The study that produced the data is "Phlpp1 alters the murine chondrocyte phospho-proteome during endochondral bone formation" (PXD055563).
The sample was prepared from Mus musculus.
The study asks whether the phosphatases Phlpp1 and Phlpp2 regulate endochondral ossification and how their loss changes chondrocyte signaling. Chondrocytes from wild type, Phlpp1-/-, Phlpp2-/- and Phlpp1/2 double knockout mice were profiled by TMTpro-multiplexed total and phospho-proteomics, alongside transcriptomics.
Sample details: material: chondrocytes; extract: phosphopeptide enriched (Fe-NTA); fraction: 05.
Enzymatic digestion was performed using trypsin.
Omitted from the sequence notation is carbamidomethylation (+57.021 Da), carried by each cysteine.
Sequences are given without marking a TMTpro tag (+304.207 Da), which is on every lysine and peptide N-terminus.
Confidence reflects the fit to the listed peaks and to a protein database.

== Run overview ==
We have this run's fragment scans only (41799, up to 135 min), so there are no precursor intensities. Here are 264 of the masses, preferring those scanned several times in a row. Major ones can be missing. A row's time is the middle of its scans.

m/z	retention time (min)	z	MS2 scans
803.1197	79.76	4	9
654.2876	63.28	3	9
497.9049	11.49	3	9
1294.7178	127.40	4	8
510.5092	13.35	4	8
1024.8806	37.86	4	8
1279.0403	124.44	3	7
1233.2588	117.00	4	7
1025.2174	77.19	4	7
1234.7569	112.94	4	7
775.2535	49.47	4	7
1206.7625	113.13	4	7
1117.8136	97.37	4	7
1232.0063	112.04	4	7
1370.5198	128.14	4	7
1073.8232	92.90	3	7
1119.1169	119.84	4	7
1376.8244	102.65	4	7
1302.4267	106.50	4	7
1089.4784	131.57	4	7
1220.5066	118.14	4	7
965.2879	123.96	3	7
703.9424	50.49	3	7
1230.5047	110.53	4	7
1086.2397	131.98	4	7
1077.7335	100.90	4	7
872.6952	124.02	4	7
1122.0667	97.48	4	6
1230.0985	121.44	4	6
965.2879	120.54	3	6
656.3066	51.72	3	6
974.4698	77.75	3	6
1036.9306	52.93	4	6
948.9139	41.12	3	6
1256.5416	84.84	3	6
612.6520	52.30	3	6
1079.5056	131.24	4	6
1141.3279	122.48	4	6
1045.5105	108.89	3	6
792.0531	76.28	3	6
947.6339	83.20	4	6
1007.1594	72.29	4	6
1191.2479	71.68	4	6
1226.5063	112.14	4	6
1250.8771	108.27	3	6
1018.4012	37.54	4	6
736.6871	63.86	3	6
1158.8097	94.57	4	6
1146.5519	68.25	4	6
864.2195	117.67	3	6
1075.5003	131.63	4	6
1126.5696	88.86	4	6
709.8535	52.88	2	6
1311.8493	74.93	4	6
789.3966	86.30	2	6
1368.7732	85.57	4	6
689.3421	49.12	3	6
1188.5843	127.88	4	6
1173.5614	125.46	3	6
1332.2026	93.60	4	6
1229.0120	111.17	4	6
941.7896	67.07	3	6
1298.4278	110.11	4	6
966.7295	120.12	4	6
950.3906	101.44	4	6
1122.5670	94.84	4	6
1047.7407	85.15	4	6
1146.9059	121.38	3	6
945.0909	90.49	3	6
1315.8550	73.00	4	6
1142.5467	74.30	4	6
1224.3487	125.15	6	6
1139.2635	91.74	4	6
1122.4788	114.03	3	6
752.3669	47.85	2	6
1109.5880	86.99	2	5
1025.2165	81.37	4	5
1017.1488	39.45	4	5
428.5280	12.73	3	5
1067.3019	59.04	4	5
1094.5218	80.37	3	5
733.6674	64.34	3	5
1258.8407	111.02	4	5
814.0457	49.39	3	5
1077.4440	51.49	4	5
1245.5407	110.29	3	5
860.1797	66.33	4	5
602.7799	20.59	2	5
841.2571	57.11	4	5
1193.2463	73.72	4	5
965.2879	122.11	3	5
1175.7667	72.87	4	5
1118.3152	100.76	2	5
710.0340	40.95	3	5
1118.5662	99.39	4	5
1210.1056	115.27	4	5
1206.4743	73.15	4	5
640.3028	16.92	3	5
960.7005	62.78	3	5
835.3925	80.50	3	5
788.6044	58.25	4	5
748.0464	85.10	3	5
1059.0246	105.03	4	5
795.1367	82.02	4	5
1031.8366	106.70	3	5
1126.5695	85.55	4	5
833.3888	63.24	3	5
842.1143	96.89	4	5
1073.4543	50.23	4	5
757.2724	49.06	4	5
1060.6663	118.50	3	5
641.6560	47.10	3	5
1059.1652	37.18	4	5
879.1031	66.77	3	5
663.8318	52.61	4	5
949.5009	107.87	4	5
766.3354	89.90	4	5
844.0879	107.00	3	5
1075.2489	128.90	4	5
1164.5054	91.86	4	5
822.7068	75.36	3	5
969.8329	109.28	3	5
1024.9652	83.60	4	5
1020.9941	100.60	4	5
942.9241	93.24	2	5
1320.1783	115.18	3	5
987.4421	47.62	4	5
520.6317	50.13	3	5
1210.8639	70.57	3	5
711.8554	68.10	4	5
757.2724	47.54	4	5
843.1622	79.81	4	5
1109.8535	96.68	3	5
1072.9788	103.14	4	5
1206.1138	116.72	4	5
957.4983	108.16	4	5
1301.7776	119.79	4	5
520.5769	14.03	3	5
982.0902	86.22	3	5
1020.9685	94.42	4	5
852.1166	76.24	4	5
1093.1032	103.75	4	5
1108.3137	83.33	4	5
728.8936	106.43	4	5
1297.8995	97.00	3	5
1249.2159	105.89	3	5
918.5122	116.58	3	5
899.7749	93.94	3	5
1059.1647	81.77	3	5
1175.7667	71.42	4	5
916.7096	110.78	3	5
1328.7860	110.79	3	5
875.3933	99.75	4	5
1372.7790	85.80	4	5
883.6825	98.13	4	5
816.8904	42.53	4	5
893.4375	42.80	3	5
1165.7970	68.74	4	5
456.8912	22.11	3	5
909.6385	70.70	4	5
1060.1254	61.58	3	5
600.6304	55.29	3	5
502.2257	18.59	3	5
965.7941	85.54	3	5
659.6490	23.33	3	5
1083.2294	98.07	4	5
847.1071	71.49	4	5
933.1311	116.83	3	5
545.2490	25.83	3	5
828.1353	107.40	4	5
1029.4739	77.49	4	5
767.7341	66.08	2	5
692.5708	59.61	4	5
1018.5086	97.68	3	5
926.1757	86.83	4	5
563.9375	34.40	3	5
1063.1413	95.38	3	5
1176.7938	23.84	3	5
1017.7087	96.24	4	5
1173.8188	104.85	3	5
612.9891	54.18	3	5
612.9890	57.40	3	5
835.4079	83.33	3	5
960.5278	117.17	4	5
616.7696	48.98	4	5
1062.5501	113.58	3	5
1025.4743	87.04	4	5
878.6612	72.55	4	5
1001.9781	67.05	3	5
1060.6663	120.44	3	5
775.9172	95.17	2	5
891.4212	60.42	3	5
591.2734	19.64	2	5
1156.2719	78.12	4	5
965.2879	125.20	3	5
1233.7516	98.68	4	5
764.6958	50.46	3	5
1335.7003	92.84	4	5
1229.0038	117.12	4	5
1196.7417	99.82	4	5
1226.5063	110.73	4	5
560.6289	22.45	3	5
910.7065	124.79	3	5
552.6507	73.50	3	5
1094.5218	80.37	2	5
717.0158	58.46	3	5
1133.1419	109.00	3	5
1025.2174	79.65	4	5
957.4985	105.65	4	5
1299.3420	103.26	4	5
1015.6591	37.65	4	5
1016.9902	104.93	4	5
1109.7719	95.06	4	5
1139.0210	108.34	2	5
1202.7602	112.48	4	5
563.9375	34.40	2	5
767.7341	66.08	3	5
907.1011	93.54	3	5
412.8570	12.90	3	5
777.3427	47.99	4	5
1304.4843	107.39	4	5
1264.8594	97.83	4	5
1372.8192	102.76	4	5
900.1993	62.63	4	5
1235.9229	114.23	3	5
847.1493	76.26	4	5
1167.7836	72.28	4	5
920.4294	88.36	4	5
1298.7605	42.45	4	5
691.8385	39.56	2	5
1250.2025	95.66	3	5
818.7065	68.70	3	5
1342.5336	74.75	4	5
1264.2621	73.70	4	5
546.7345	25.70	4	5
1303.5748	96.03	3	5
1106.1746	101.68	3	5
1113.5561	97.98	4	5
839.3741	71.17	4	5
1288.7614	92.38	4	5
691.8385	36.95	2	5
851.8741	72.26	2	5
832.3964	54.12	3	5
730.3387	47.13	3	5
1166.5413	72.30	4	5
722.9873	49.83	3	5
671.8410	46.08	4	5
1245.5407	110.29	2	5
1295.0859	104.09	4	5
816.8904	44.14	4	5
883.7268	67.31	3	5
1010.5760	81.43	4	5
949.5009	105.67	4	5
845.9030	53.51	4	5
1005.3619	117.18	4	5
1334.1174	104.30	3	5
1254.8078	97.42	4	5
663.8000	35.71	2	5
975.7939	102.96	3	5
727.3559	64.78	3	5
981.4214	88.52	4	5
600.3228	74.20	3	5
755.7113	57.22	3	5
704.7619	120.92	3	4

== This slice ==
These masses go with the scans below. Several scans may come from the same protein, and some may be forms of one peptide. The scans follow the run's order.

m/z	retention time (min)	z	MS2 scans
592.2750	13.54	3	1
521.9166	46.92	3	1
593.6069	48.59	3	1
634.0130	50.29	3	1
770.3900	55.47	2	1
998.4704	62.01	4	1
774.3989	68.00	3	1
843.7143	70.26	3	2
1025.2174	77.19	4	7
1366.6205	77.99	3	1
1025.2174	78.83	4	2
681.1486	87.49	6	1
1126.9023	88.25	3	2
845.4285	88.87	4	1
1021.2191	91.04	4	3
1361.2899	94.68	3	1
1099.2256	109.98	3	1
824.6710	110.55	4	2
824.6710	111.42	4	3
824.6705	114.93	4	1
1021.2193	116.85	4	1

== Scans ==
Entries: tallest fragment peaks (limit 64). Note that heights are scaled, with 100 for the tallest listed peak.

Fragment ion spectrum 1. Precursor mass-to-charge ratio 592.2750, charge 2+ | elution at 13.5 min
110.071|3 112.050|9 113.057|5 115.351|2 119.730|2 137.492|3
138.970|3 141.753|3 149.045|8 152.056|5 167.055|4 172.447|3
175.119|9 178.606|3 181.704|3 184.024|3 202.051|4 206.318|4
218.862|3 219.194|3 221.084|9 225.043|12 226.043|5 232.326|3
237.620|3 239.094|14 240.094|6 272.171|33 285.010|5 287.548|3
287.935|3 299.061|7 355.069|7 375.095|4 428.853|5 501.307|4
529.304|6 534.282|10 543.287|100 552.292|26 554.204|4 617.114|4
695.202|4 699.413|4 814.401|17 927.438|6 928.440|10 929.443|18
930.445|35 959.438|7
Best candidate: no reliable match

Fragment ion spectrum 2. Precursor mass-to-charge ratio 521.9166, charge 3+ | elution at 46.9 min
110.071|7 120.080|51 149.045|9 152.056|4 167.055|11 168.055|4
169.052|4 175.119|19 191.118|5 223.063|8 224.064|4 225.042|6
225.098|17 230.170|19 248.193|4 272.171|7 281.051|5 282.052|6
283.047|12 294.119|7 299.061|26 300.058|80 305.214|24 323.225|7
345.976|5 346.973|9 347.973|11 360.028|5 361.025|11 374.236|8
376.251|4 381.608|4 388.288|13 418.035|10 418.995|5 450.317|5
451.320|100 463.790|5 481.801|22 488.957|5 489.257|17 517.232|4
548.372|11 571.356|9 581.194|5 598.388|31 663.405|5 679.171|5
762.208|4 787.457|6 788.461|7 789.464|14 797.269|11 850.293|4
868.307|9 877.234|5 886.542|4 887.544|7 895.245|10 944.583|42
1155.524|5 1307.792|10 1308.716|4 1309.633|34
Best candidate: unidentified

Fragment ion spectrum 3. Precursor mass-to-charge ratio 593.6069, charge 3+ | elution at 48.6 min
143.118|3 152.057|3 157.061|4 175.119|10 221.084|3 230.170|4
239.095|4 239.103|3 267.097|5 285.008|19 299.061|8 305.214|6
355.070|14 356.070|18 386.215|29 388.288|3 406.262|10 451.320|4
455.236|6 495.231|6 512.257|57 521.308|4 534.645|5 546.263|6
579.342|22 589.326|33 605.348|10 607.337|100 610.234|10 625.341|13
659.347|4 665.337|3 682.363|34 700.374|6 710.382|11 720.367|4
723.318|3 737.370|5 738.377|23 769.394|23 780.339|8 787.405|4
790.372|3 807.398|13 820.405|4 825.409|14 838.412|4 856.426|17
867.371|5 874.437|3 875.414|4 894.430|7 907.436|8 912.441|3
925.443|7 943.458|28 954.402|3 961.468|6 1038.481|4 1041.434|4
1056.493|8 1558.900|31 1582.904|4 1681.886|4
Best candidate: TNSMSSSGLGS[Phospho]PNR
Match probability: 99%
Interpreted peaks:
- 175.119: y1
- 305.214: cleaved tag
- 386.215: y3
- 406.262: b1
- 455.236: y4-H3PO4
- 512.257: y5-H3PO4
- 579.342: a3
- 589.326: b3-H2O
- 607.337: b3
- 610.234: y5
- 625.341: y6-H3PO4
- 682.363: y7-H3PO4
- 710.382: a4
- 720.367: b4-H2O
- 723.318: y6
- 738.377: b4
- 769.394: y8-H3PO4
- 780.339: y7
- 807.398: b5-H2O
- 825.409: b5
- 856.426: y9-H3PO4
- 867.371: y8
- 894.430: b6-H2O
- 912.441: b6
- 943.458: y10-H3PO4
- 954.402: y9
- 1038.481: b8-H2O
- 1041.434: y10
- 1056.493: b8

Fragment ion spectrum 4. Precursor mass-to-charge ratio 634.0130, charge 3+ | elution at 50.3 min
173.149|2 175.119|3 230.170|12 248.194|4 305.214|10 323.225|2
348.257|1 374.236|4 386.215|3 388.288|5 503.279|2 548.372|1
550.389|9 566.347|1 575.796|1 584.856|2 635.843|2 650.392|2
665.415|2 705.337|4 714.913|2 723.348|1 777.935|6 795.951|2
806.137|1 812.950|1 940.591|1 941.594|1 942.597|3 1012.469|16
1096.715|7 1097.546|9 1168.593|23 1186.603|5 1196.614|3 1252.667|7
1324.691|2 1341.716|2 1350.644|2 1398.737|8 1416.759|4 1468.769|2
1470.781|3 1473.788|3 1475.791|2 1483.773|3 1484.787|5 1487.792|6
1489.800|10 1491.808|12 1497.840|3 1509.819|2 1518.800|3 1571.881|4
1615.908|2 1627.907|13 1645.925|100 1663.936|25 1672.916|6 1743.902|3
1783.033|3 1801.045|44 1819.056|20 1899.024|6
Best candidate: S[Phospho]ESDKDVK
Match probability: 90%
Interpreted peaks:
- 305.214: cleaved tag
- 503.279: b2-H3PO4
- 550.389: y2
- 650.392: y6++
- 665.415: y3
- 705.337: b4-H3PO4
- 714.913: y7++
- 1252.667: b6-H3PO4
- 1350.644: b6

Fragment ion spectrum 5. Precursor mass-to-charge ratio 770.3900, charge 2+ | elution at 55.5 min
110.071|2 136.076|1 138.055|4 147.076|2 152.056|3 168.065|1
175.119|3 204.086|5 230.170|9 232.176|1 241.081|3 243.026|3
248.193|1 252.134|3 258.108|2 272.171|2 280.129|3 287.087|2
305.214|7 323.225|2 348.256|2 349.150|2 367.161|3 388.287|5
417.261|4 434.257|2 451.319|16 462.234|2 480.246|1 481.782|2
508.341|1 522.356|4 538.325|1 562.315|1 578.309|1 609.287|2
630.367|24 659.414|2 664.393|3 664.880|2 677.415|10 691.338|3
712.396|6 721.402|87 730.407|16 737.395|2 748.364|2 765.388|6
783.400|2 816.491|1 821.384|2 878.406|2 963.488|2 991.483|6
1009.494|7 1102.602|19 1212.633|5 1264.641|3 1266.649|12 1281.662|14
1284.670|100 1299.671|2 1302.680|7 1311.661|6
Best candidate: unidentified

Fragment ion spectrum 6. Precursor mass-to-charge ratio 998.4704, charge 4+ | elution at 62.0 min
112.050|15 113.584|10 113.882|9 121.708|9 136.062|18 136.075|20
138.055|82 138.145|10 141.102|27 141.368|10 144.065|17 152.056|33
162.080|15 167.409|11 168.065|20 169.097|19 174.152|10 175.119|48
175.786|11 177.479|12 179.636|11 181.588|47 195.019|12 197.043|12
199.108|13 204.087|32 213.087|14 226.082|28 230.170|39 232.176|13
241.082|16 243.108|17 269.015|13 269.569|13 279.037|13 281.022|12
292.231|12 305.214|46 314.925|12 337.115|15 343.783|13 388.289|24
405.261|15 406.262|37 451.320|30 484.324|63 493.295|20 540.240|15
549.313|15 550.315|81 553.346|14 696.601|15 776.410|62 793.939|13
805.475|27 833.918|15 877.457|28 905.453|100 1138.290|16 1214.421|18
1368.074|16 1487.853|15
Best candidate: TSGPEEPAENQEETENEETSTNEAKS[Phospho]PVLR
Match probability: 85%
Other candidates: another sequence or form (prob. 15%)
Interpreted peaks:
- 175.119: y1
- 305.214: cleaved tag
- 406.262: b1
- 484.324: y4
- 493.295: b2
- 540.240: int PAENQ
- 550.315: b3
- 553.346: y5-H3PO4
- 776.410: b5
- 877.457: a6
- 905.453: b6
- 1487.853: y11-H3PO4

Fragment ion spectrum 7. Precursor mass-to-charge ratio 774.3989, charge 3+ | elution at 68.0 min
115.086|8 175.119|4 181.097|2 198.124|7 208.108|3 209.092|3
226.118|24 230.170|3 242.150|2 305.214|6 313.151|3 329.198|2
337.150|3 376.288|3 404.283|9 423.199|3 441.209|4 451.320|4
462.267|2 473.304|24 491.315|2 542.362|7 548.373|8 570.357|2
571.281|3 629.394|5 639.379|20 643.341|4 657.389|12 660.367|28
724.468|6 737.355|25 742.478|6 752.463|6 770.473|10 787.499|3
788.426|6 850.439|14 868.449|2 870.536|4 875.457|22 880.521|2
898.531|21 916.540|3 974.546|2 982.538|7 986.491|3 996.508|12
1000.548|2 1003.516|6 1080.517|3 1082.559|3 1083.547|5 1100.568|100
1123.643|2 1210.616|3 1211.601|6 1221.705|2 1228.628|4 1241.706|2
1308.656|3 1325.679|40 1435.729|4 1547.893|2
Best candidate: VS[Phospho]PSIQPQPQSQPTSLSR
Match probability: 99%
Interpreted peaks:
- 175.119: y1
- 198.124: int QP-CO
- 226.118: int QP
- 242.150: int IQ
- 305.214: cleaved tag
- 313.151: int PQS
- 376.288: a1
- 404.283: b1
- 441.209: int QPQS
- 462.267: y4
- 473.304: b2-H3PO4
- 570.357: b3-H3PO4
- 571.281: b2
- 643.341: y6-NH3
- 657.389: b4-H3PO4
- 660.367: y6
- 737.355: b4-H2O
- 770.473: b5-H3PO4
- 788.426: y7
- 850.439: b5-H2O
- 868.449: b5
- 875.457: y8
- 898.531: b6-H3PO4
- 986.491: y9-NH3
- 996.508: b6
- 1003.516: y9
- 1082.559: y10-H2O
- 1083.547: y10-NH3
- 1100.568: y10
- 1123.643: b8-H3PO4
- 1210.616: y11-H2O
- 1211.601: y11-NH3
- 1228.628: y11
- 1308.656: y12-NH3
- 1325.679: y12
- 1435.729: y13-H2O

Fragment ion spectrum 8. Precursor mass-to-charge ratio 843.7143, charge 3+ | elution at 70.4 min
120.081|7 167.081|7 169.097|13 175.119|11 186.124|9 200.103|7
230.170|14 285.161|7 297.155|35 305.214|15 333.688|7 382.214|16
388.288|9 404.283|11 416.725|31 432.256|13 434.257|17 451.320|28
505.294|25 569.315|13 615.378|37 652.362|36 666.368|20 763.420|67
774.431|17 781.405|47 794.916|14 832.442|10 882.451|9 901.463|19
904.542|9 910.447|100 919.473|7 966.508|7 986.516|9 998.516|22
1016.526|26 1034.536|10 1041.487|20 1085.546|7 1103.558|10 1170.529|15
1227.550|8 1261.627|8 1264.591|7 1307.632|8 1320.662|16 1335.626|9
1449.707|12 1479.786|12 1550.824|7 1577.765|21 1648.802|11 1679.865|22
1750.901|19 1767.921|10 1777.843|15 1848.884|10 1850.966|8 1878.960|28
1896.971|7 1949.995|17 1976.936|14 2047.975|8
Best candidate: EAFEEMEGTSPSS[Phospho]PPHSVAR
Match probability: 95%
Interpreted peaks:
- 120.081: imm F
- 175.119: y1
- 285.161: y5++
- 305.214: cleaved tag
- 333.688: y6++
- 382.214: y7++
- 416.725: y8-H3PO4++
- 432.256: y4
- 434.257: b1
- 505.294: b2
- 569.315: y5
- 652.362: b3
- 666.368: y6
- 763.420: y7
- 781.405: b4
- 832.442: y8-H3PO4
- 882.451: a5
- 910.447: b5
- 919.473: y9-H3PO4
- 1016.526: y10-H3PO4
- 1041.487: b6
- 1103.558: y11-H3PO4
- 1170.529: b7
- 1227.550: b8
- 1261.627: y13-H3PO4

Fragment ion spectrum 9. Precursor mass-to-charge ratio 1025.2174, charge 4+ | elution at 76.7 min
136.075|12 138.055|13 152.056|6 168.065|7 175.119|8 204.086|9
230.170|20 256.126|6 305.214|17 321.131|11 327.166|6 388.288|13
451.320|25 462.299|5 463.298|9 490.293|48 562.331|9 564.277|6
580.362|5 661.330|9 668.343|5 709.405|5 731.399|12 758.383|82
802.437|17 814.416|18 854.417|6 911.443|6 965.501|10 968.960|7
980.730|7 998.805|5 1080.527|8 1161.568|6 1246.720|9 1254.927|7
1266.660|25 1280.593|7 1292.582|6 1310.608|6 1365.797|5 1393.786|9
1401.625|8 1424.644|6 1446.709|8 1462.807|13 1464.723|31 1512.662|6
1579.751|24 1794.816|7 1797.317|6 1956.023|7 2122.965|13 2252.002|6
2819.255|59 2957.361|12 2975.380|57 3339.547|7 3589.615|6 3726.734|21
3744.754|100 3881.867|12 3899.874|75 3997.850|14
Best candidate: GQPGSAYDGTGQPSAAYLSM[Oxidation]SQGAVANANST[Phospho]PPPYER
Match probability: 30%
Other candidates: GQPGSAYDGTGQPSAAYLSM[Oxidation]SQGAVANANS[Phospho]TPPPYER (prob. 20%); GQPGSAYDGTGQPSAAY[Phospho]LSM[Oxidation]SQGAVANANSTPPPYER (prob. 20%); GQPGSAYDGT[Phospho]GQPSAAYLSM[Oxidation]SQGAVANANSTPPPYER (prob. 5%); another sequence or form (prob. 25%)
Interpreted peaks for the leading candidate:
- 136.075: imm Y
- 175.119: y1
- 305.214: cleaved tag
- 327.166: int PSAA
- 462.299: a2
- 490.293: b2
- 564.277: y4
- 661.330: y5
- 731.399: b5
- 758.383: y6
- 802.437: b6
- 965.501: b7
- 1080.527: b8
- 3339.547: b32-H3PO4

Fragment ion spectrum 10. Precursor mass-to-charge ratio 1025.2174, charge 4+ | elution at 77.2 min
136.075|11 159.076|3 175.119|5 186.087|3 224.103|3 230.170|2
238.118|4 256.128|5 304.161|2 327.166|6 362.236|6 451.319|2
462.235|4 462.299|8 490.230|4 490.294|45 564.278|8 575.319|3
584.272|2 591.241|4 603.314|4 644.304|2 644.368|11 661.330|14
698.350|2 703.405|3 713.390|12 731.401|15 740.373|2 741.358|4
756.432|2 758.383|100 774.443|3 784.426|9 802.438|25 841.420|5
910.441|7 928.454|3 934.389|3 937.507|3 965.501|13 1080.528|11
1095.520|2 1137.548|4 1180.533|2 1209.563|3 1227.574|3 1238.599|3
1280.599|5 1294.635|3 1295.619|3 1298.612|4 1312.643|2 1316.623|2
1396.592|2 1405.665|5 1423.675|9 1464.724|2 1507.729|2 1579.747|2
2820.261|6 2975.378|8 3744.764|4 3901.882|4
Best candidate: GQPGSAYDGTGQPSAAYLSM[Oxidation]SQGAVANANST[Phospho]PPPYER
Match probability: 85%
Other candidates: GQPGSAYDGTGQPSAAYLSM[Oxidation]SQGAVANANS[Phospho]TPPPYER (prob. 10%)
Interpreted peaks for the leading candidate:
- 136.075: imm Y
- 159.076: int SA
- 175.119: y1
- 186.087: int GQ
- 238.118: int PSA-H2O
- 256.128: int PSA
- 304.161: y2
- 327.166: int PSAA
- 362.236: b1
- 462.299: a2
- 490.230: int PSAAY
- 490.294: b2
- 564.278: y4
- 584.272: int PPPYE
- 591.241: int PGSAYD
- 603.314: int PSAAYL
- 644.304: y5-NH3
- 644.368: b4
- 661.330: y5
- 703.405: a5
- 713.390: b5-H2O
- 731.401: b5
- 740.373: y6-H2O
- 741.358: y6-NH3
- 758.383: y6
- 774.443: a6
- 784.426: b6-H2O
- 802.438: b6
- 841.420: y7-H3PO4
- 928.454: y8-H3PO4
- 937.507: a7
- 965.501: b7
- 1080.528: b8
- 1137.548: b9
- 1227.574: y11-H3PO4
- 1238.599: b10
- 1295.619: b11
- 1298.612: y12-H3PO4
- 1396.592: y12
- 1405.665: b12-H2O
- 1423.675: b12

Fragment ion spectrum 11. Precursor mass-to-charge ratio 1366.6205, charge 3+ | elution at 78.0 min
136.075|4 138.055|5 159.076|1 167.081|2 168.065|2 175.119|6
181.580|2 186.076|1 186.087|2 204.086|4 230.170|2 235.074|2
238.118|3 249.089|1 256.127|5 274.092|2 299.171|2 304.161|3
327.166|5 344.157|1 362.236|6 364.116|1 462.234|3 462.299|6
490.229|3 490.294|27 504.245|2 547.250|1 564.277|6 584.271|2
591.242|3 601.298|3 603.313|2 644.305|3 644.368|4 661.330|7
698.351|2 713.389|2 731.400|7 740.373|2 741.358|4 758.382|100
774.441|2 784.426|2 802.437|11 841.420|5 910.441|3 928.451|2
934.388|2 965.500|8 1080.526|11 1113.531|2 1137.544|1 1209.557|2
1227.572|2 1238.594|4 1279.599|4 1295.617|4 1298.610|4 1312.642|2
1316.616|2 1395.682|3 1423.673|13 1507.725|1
Same neutral mass as scan 10, in a different charge state. Recurring here: that scan's b10, b11, b12, y1, y2, y4, y5 and y6.
Best candidate: GQPGSAYDGTGQPSAAYLSM[Oxidation]SQGAVANANST[Phospho]PPPYER
Match probability: 90%
Other candidates: GQPGSAYDGTGQPSAAYLSM[Oxidation]SQGAVANANS[Phospho]TPPPYER (prob. 5%)
Interpreted peaks for the leading candidate:
- 136.075: imm Y
- 159.076: int SA
- 175.119: y1
- 186.087: int GQ
- 235.074: int SM[Oxidation]
- 238.118: int PSA-H2O
- 256.127: int PSA
- 299.171: int GAVA
- 304.161: y2
- 327.166: int PSAA
- 344.157: int GTGQ
- 362.236: b1
- 462.299: a2
- 490.229: int PSAAY
- 490.294: b2
- 547.250: y4-NH3
- 564.277: y4
- 584.271: int PPPYE
- 591.242: int PGSAYD
- 603.313: int PSAAYL
- 644.305: y5-NH3
- 644.368: b4
- 661.330: y5
- 713.389: b5-H2O
- 731.400: b5
- 740.373: y6-H2O
- 741.358: y6-NH3
- 758.382: y6
- 774.441: a6
- 784.426: b6-H2O
- 802.437: b6
- 841.420: y7-H3PO4
- 928.451: y8-H3PO4
- 965.500: b7
- 1080.526: b8
- 1113.531: y10-H3PO4
- 1137.544: b9
- 1227.572: y11-H3PO4
- 1238.594: b10
- 1295.617: b11
- 1298.610: y12-H3PO4
- 1395.682: a12
- 1423.673: b12

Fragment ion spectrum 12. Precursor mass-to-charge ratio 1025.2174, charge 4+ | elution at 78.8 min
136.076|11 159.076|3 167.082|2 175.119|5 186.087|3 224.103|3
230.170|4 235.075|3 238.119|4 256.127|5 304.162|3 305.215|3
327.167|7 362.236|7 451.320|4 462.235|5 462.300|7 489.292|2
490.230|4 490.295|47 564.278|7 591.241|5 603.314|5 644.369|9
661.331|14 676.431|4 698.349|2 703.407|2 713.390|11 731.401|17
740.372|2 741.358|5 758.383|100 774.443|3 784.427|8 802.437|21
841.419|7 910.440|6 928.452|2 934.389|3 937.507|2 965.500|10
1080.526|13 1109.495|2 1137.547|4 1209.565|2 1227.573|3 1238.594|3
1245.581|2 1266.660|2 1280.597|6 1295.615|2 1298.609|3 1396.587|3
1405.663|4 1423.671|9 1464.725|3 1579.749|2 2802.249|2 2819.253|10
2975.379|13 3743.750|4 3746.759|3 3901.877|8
The same precursor as scan 10, but 2 min later. The peaks in common include scan 10's b11, b12, y1, y2, y4, y5, y6 and y12.
Best candidate: GQPGSAYDGTGQPSAAYLSM[Oxidation]SQGAVANANST[Phospho]PPPYER
Match probability: 85%
Other candidates: GQPGSAYDGTGQPSAAYLSM[Oxidation]SQGAVANANS[Phospho]TPPPYER (prob. 10%)
Interpreted peaks for the leading candidate:
- 136.076: imm Y
- 159.076: int SA
- 175.119: y1
- 186.087: int GQ
- 235.075: int SM[Oxidation]
- 238.119: int PSA-H2O
- 256.127: int PSA
- 304.162: y2
- 305.215: cleaved tag
- 327.167: int PSAA
- 362.236: b1
- 462.300: a2
- 490.230: int PSAAY
- 490.295: b2
- 564.278: y4
- 591.241: int PGSAYD
- 603.314: int PSAAYL
- 644.369: b4
- 661.331: y5
- 703.407: a5
- 713.390: b5-H2O
- 731.401: b5
- 740.372: y6-H2O
- 741.358: y6-NH3
- 758.383: y6
- 774.443: a6
- 784.427: b6-H2O
- 802.437: b6
- 841.419: y7-H3PO4
- 928.452: y8-H3PO4
- 937.507: a7
- 965.500: b7
- 1080.526: b8
- 1137.547: b9
- 1227.573: y11-H3PO4
- 1238.594: b10
- 1295.615: b11
- 1298.609: y12-H3PO4
- 1396.587: y12
- 1405.663: b12-H2O
- 1423.671: b12

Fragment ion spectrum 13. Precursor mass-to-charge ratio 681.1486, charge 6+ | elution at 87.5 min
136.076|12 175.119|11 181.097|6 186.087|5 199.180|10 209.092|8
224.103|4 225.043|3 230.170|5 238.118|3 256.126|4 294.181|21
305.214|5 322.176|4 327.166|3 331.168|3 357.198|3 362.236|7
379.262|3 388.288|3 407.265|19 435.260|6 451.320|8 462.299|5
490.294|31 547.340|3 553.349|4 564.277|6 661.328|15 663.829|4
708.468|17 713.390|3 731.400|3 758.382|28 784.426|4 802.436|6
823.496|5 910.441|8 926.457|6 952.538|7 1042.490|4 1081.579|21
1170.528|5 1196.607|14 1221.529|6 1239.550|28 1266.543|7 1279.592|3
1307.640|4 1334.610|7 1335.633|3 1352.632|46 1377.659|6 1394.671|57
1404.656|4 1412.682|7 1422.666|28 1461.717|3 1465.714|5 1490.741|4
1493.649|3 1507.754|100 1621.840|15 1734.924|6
Compared with scan 11, the neutral mass is about 15.99 Da lighter. The peaks in common include that scan's b1, b2, b5, b6, y1, y4, y5 and y6.
Best candidate: GQPGSAYDGTGQPSAAYLSMSQGAVANANST[Phospho]PPPYER
Match probability: 60%
Other candidates: GQPGSAYDGTGQPSAAYLSMSQGAVANANS[Phospho]TPPPYER (prob. 20%); another sequence or form (prob. 20%)
Interpreted peaks for the leading candidate:
- 136.076: imm Y
- 175.119: y1
- 305.214: cleaved tag
- 331.168: y5++
- 362.236: b1
- 462.299: a2
- 490.294: b2
- 564.277: y4
- 661.328: y5
- 713.390: b5-H2O
- 731.400: b5
- 758.382: y6
- 784.426: b6-H2O
- 802.436: b6
- 1042.490: y9-H3PO4

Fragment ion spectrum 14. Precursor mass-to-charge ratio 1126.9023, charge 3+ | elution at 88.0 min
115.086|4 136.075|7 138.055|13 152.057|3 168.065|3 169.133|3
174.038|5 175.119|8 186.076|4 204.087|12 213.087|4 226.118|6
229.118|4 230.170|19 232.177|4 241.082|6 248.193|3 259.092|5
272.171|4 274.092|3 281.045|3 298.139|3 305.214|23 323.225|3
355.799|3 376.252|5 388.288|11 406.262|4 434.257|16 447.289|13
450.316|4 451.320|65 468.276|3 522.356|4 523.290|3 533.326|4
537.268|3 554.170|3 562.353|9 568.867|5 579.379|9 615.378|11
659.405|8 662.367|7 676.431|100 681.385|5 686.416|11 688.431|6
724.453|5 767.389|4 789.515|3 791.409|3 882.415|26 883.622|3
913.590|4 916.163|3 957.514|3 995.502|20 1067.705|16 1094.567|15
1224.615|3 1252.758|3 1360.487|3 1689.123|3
Best candidate: EFGEDLVEQNSSYVQDS[Phospho]PSKK
Match probability: 95%
Interpreted peaks:
- 136.075: imm Y
- 305.214: cleaved tag
- 406.262: a1
- 434.257: b1
- 451.320: y1
- 568.867: y5-H3PO4++
- 767.389: b4
- 882.415: b5
- 883.622: y2
- 995.502: b6
- 1067.705: y4
- 1094.567: b7

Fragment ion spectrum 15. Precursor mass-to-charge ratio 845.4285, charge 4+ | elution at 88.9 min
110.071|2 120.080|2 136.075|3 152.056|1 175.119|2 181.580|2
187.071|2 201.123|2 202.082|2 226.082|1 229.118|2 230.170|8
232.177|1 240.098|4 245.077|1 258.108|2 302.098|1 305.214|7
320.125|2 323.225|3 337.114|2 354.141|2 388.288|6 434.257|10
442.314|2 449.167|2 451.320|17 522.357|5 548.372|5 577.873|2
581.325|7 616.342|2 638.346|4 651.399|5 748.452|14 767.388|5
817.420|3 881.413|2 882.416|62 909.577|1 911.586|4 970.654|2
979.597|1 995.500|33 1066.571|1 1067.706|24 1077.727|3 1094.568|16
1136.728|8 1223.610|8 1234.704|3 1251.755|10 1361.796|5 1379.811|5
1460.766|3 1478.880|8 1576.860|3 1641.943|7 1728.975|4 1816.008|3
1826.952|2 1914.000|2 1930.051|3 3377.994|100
Same neutral mass as scan 14, at another charge. Recurring here: scan 14's b1, b4, b5, b6, b7, y1 and y4.
Best candidate: EFGEDLVEQNSSYVQDS[Phospho]PSKK
Match probability: 99%
Interpreted peaks:
- 120.080: imm F
- 136.075: imm Y
- 187.071: int GE
- 201.123: int DL-CO
- 202.082: int NS
- 229.118: int DL
- 240.098: int EQ-H2O
- 245.077: int ED
- 258.108: int EQ
- 302.098: int GED
- 305.214: cleaved tag
- 434.257: b1
- 442.314: y2++
- 449.167: int FGED
- 451.320: y1
- 581.325: b2
- 638.346: b3
- 767.388: b4
- 882.416: b5
- 970.654: y3
- 995.500: b6
- 1066.571: a7
- 1067.706: y4
- 1094.568: b7
- 1136.728: y5-H3PO4
- 1223.610: b8
- 1234.704: y5
- 1251.755: y6-H3PO4
- 1379.811: y7-H3PO4
- 1460.766: y7-NH3
- 1478.880: y8-H3PO4
- 1576.860: y8
- 1641.943: y9-H3PO4
- 1728.975: y10-H3PO4
- 1816.008: y11-H3PO4
- 1826.952: y10
- 1914.000: y11
- 1930.051: y12-H3PO4

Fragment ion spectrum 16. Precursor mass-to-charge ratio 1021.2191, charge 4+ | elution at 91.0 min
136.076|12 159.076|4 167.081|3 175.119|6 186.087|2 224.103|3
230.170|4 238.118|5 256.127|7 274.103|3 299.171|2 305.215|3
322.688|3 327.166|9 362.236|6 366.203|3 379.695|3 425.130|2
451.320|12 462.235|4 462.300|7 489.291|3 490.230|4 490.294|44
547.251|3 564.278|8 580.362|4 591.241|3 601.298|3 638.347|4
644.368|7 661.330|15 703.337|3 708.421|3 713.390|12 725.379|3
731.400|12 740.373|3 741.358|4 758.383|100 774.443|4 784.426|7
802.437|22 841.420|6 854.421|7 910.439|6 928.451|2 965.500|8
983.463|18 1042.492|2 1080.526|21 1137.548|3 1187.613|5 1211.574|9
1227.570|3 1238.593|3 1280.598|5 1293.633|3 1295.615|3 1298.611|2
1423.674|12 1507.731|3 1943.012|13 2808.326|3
Compared with scan 11, the neutral mass is about 15.99 Da lighter. Shared peaks include that scan's b9, b10, b11, b12, y1, y4, y5 and y6.
Best candidate: GQPGSAYDGTGQPSAAYLSMSQGAVANANST[Phospho]PPPYER
Match probability: 85%
Other candidates: GQPGSAYDGTGQPSAAYLSMSQGAVANANS[Phospho]TPPPYER (prob. 10%)
Interpreted peaks for the leading candidate:
- 136.076: imm Y
- 159.076: int SA
- 175.119: y1
- 186.087: int GQ
- 238.118: int PSA-H2O
- 256.127: int PSA
- 274.103: int DGT
- 299.171: int GAVA
- 305.215: cleaved tag
- 327.166: int PSAA
- 362.236: b1
- 379.695: y6++
- 462.300: a2
- 490.230: int PSAAY
- 490.294: b2
- 547.251: y4-NH3
- 564.278: y4
- 591.241: int PGSAYD
- 644.368: b4
- 661.330: y5
- 713.390: b5-H2O
- 731.400: b5
- 740.373: y6-H2O
- 741.358: y6-NH3
- 758.383: y6
- 774.443: a6
- 784.426: b6-H2O
- 802.437: b6
- 841.420: y7-H3PO4
- 928.451: y8-H3PO4
- 965.500: b7
- 1042.492: y9-H3PO4
- 1080.526: b8
- 1137.548: b9
- 1227.570: y11-H3PO4
- 1238.593: b10
- 1295.615: b11
- 1298.611: y12-H3PO4
- 1423.674: b12

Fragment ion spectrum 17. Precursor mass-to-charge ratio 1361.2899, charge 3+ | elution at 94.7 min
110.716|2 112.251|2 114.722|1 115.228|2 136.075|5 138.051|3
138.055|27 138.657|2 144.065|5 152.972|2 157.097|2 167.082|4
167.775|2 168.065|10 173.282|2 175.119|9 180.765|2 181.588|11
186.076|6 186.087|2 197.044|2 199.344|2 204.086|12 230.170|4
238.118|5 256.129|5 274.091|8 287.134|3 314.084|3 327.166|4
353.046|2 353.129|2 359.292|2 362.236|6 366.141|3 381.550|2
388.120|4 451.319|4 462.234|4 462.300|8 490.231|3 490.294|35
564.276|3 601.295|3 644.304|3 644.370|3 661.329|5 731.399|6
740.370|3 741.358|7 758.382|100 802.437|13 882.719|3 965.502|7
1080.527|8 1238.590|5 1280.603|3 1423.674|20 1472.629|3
Best candidate: GQPGSAYDGTGQPSAAYLSMSQGAVANANST[Phospho]PPPYER
Match probability: 25%
Other candidates: GQPGSAYDGTGQPSAAYLSMSQGAVANANS[Phospho]TPPPYER (prob. 20%); GQPGSAYDGTGQPSAAYLSMS[Phospho]QGAVANANSTPPPYER (prob. 15%); GQPGSAYDGTGQPSAAYLS[Phospho]MSQGAVANANSTPPPYER (prob. 10%); another sequence or form (prob. 30%)
Interpreted peaks for the leading candidate:
- 136.075: imm Y
- 175.119: y1
- 186.087: int GQ
- 238.118: int PSA-H2O
- 256.129: int PSA
- 287.134: y2-NH3
- 327.166: int PSAA
- 362.236: b1
- 462.300: a2
- 490.231: int PSAAY
- 490.294: b2
- 564.276: y4
- 644.304: y5-NH3
- 644.370: b4
- 661.329: y5
- 731.399: b5
- 740.370: y6-H2O
- 741.358: y6-NH3
- 758.382: y6
- 802.437: b6
- 965.502: b7
- 1080.527: b8
- 1238.590: b10
- 1423.674: b12

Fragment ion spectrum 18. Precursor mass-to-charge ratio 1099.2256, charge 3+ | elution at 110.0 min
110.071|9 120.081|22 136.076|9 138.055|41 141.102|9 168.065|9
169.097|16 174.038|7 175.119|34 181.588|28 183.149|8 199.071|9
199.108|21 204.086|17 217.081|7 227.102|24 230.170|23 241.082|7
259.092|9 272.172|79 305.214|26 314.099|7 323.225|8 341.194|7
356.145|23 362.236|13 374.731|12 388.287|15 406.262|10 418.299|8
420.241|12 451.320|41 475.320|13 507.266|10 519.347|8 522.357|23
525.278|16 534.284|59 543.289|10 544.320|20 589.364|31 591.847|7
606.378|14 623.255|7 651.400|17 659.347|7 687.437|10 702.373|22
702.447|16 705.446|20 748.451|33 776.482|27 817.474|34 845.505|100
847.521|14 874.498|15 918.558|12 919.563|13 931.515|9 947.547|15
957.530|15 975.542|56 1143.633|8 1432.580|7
Best candidate: GLNLDGTPALSTLGGFS[Phospho]PASKPSS[Phospho]PR
Match probability: 40%
Other candidates: GLNLDGTPALSTLGGFSPAS[Phospho]KPSS[Phospho]PR (prob. 25%); GLNLDGTPALS[Phospho]TLGGFSPASKPSS[Phospho]PR (prob. 15%); GLNLDGTPALST[Phospho]LGGFSPASKPSS[Phospho]PR (prob. 5%); another sequence or form (prob. 15%)
Interpreted peaks for the leading candidate:
- 120.081: imm F
- 175.119: y1
- 272.172: y2
- 305.214: cleaved tag
- 341.194: y3-H3PO4
- 362.236: b1
- 475.320: b2
- 525.278: y5-H3PO4
- 589.364: b3
- 623.255: y5
- 702.447: b4
- 817.474: b5
- 874.498: b6
- 947.547: a7
- 957.530: b7-H2O
- 975.542: b7
- 1143.633: b9

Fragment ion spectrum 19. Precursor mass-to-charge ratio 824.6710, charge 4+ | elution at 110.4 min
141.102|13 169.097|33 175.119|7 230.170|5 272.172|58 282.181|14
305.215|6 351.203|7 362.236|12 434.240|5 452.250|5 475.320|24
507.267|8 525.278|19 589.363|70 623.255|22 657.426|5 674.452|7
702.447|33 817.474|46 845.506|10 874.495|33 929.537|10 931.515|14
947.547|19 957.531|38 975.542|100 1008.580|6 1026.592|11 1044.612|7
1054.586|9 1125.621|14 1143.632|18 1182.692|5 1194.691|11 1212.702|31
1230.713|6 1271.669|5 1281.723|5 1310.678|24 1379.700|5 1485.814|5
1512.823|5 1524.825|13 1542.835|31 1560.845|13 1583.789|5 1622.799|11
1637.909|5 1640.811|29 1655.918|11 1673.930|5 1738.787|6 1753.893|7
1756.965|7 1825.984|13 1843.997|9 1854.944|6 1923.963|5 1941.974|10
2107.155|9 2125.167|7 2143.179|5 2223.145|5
Best candidate: GLNLDGTPALSTLGGFS[Phospho]PASKPSS[Phospho]PR
Match probability: 90%
Other candidates: GLNLDGTPALSTLGGFS[Phospho]PASKPS[Phospho]SPR (prob. 10%)
Interpreted peaks for the leading candidate:
- 141.102: int PA-CO
- 169.097: int PA
- 175.119: y1
- 272.172: y2
- 282.181: int PAL
- 305.215: cleaved tag
- 362.236: b1
- 475.320: b2
- 525.278: y5-H3PO4
- 589.363: b3
- 623.255: y5
- 674.452: a4
- 702.447: b4
- 817.474: b5
- 874.495: b6
- 947.547: a7
- 957.531: b7-H2O
- 975.542: b7
- 1044.612: y7-H3PO4
- 1054.586: b8-H2O
- 1125.621: b9-H2O
- 1143.632: b9
- 1212.702: y9-H3PO4
- 1310.678: y9
- 1379.700: y10-H3PO4
- 1583.789: y12-H3PO4
- 1640.811: y13-H3PO4
- 1738.787: y13
- 1753.893: y14-H3PO4
- 1854.944: y15-H3PO4
- 1941.974: y16-H3PO4

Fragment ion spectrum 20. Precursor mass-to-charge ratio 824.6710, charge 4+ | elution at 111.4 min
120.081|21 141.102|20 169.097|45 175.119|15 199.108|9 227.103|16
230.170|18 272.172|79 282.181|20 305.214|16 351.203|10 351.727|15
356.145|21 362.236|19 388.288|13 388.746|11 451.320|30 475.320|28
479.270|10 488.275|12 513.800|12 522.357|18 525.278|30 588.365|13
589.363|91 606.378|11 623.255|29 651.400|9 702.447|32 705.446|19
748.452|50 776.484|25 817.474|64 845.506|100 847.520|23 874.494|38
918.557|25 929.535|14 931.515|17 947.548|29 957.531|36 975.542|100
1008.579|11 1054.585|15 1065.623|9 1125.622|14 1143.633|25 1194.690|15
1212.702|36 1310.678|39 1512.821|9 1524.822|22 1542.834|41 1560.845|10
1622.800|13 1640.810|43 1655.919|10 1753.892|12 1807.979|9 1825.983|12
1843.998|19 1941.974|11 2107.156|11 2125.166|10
The same precursor as scan 19. Recurring here: scan 19's b5, b6, b7, b9, y1, y2, y5 and y9.
Best candidate: GLNLDGTPALSTLGGFS[Phospho]PASKPSS[Phospho]PR
Match probability: 80%
Other candidates: GLNLDGTPALSTLGGFS[Phospho]PASKPS[Phospho]SPR (prob. 10%)
Interpreted peaks for the leading candidate:
- 120.081: imm F
- 141.102: int PA-CO
- 169.097: int PA
- 175.119: y1
- 199.108: int TP
- 272.172: y2
- 282.181: int PAL
- 305.214: cleaved tag
- 362.236: b1
- 475.320: b2
- 525.278: y5-H3PO4
- 589.363: b3
- 623.255: y5
- 702.447: b4
- 817.474: b5
- 874.494: b6
- 947.548: a7
- 957.531: b7-H2O
- 975.542: b7
- 1054.585: b8-H2O
- 1125.622: b9-H2O
- 1143.633: b9
- 1212.702: y9-H3PO4
- 1310.678: y9
- 1640.810: y13-H3PO4
- 1753.892: y14-H3PO4
- 1941.974: y16-H3PO4

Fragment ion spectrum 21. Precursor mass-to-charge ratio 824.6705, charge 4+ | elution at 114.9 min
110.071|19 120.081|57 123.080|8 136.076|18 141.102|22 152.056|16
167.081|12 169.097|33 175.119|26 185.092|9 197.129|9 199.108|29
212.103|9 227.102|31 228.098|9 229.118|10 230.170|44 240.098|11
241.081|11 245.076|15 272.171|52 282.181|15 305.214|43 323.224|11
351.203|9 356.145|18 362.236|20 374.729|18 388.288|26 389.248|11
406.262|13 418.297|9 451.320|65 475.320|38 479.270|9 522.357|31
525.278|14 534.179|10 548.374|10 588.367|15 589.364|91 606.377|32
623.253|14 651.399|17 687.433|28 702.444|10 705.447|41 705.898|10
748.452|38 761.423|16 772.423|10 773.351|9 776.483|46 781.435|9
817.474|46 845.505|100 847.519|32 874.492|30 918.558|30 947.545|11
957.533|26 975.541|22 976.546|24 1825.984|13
Best candidate: GLNLDGTPALSTLGGFS[Phospho]PASKPSS[Phospho]PR
Match probability: 40%
Other candidates: GLNLDGTPALSTLGGFSPAS[Phospho]KPSS[Phospho]PR (prob. 20%); GLNLDGTPALS[Phospho]TLGGFSPASKPSS[Phospho]PR (prob. 10%); GLNLDGT[Phospho]PALSTLGGFSPASKPSS[Phospho]PR (prob. 5%); another sequence or form (prob. 25%)
Interpreted peaks for the leading candidate:
- 120.081: imm F
- 175.119: y1
- 272.171: y2
- 282.181: int PAL
- 305.214: cleaved tag
- 362.236: b1
- 475.320: b2
- 525.278: y5-H3PO4
- 589.364: b3
- 623.253: y5
- 702.444: b4
- 817.474: b5
- 874.492: b6
- 947.545: a7
- 957.533: b7-H2O
- 975.541: b7
- 976.546: b7 13C

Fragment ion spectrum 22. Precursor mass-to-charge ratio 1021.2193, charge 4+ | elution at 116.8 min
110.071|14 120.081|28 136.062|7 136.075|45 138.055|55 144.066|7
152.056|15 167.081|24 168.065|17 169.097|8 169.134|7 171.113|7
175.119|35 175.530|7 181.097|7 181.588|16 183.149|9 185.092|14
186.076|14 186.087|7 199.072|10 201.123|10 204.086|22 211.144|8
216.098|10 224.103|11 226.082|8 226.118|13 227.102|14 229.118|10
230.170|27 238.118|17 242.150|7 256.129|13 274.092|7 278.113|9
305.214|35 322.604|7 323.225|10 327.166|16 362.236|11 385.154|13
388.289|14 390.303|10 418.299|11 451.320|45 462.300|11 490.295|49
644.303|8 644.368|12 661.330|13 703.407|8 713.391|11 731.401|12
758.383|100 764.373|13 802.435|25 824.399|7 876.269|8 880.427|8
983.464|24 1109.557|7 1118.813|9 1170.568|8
Best candidate: GQPGSAY[Phospho]DGTGQPSAAYLSMSQGAVANANSTPPPYER
Match probability: 25%
Other candidates: GQPGSAYDGTGQPSAAYLSMSQGAVANANST[Phospho]PPPYER (prob. 15%); GQPGSAYDGTGQPSAAY[Phospho]LSMSQGAVANANSTPPPYER (prob. 5%); GQPGSAYDGTGQPSAAYLSMSQGAVANANS[Phospho]TPPPYER (prob. 5%); another sequence or form (prob. 50%)
Interpreted peaks for the leading candidate:
- 136.075: imm Y
- 175.119: y1
- 216.098: int GSA
- 238.118: int PSA-H2O
- 242.150: int AVA
- 256.129: int PSA
- 305.214: cleaved tag
- 327.166: int PSAA
- 362.236: b1
- 462.300: a2
- 490.295: b2
- 644.303: y5-NH3
- 644.368: b4
- 661.330: y5
- 703.407: a5
- 713.391: b5-H2O
- 731.401: b5
- 758.383: y6
- 802.435: b6

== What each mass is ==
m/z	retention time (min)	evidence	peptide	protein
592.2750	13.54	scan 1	no label	-
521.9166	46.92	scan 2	no label	-
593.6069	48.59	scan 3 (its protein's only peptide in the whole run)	TNSMSSSGLGS[Phospho]PNR	Cnot2 (rests on one peptide)
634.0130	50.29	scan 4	S[Phospho]ESDKDVK	Srsf11
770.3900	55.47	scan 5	no label	-
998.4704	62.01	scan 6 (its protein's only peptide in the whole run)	TSGPEEPAENQEETENEETSTNEAKS[Phospho]PVLR	Lnpk (rests on one peptide)
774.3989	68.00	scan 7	VS[Phospho]PSIQPQPQSQPTSLSR	Tns1
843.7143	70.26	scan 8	EAFEEMEGTSPSS[Phospho]PPHSVAR	Tns1
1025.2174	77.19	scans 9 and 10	GQPGSAYDGTGQPSAAYLSM[Oxidation]SQGAVANANST[Phospho]PPPYER (site uncertain)	Rbm14
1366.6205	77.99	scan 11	GQPGSAYDGTGQPSAAYLSM[Oxidation]SQGAVANANST[Phospho]PPPYER (site uncertain)	Rbm14
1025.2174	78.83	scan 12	GQPGSAYDGTGQPSAAYLSM[Oxidation]SQGAVANANST[Phospho]PPPYER (site uncertain)	Rbm14
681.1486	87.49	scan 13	GQPGSAYDGTGQPSAAYLSMSQGAVANANST[Phospho]PPPYER (uncertain)	Rbm14, if the peptide is right
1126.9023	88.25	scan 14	EFGEDLVEQNSSYVQDS[Phospho]PSKK	Rnmt
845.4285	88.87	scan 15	EFGEDLVEQNSSYVQDS[Phospho]PSKK	Rnmt
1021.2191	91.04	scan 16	GQPGSAYDGTGQPSAAYLSMSQGAVANANST[Phospho]PPPYER (site uncertain)	Rbm14
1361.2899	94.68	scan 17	GQPGSAYDGTGQPSAAYLSMSQGAVANANST[Phospho]PPPYER (only a guess)	Rbm14, if the peptide is right
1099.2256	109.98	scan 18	GLNLDGTPALSTLGGFS[Phospho]PASKPSS[Phospho]PR (site uncertain)	Ccnl1
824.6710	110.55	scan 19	GLNLDGTPALSTLGGFS[Phospho]PASKPSS[Phospho]PR (site uncertain)	Ccnl1
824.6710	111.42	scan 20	GLNLDGTPALSTLGGFS[Phospho]PASKPSS[Phospho]PR (site uncertain)	Ccnl1
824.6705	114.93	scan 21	GLNLDGTPALSTLGGFS[Phospho]PASKPSS[Phospho]PR (only a guess)	Ccnl1, if the peptide is right
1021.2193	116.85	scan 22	GQPGSAY[Phospho]DGTGQPSAAYLSMSQGAVANANSTPPPYER (only a guess)	Rbm14, if the peptide is right

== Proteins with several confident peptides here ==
- Scans 7 and 8: 2 peptides of Tensin-1 (Tns1, E9Q0S6). These scans cover residues 153-170 and 1106-1125 of its 1888 residues.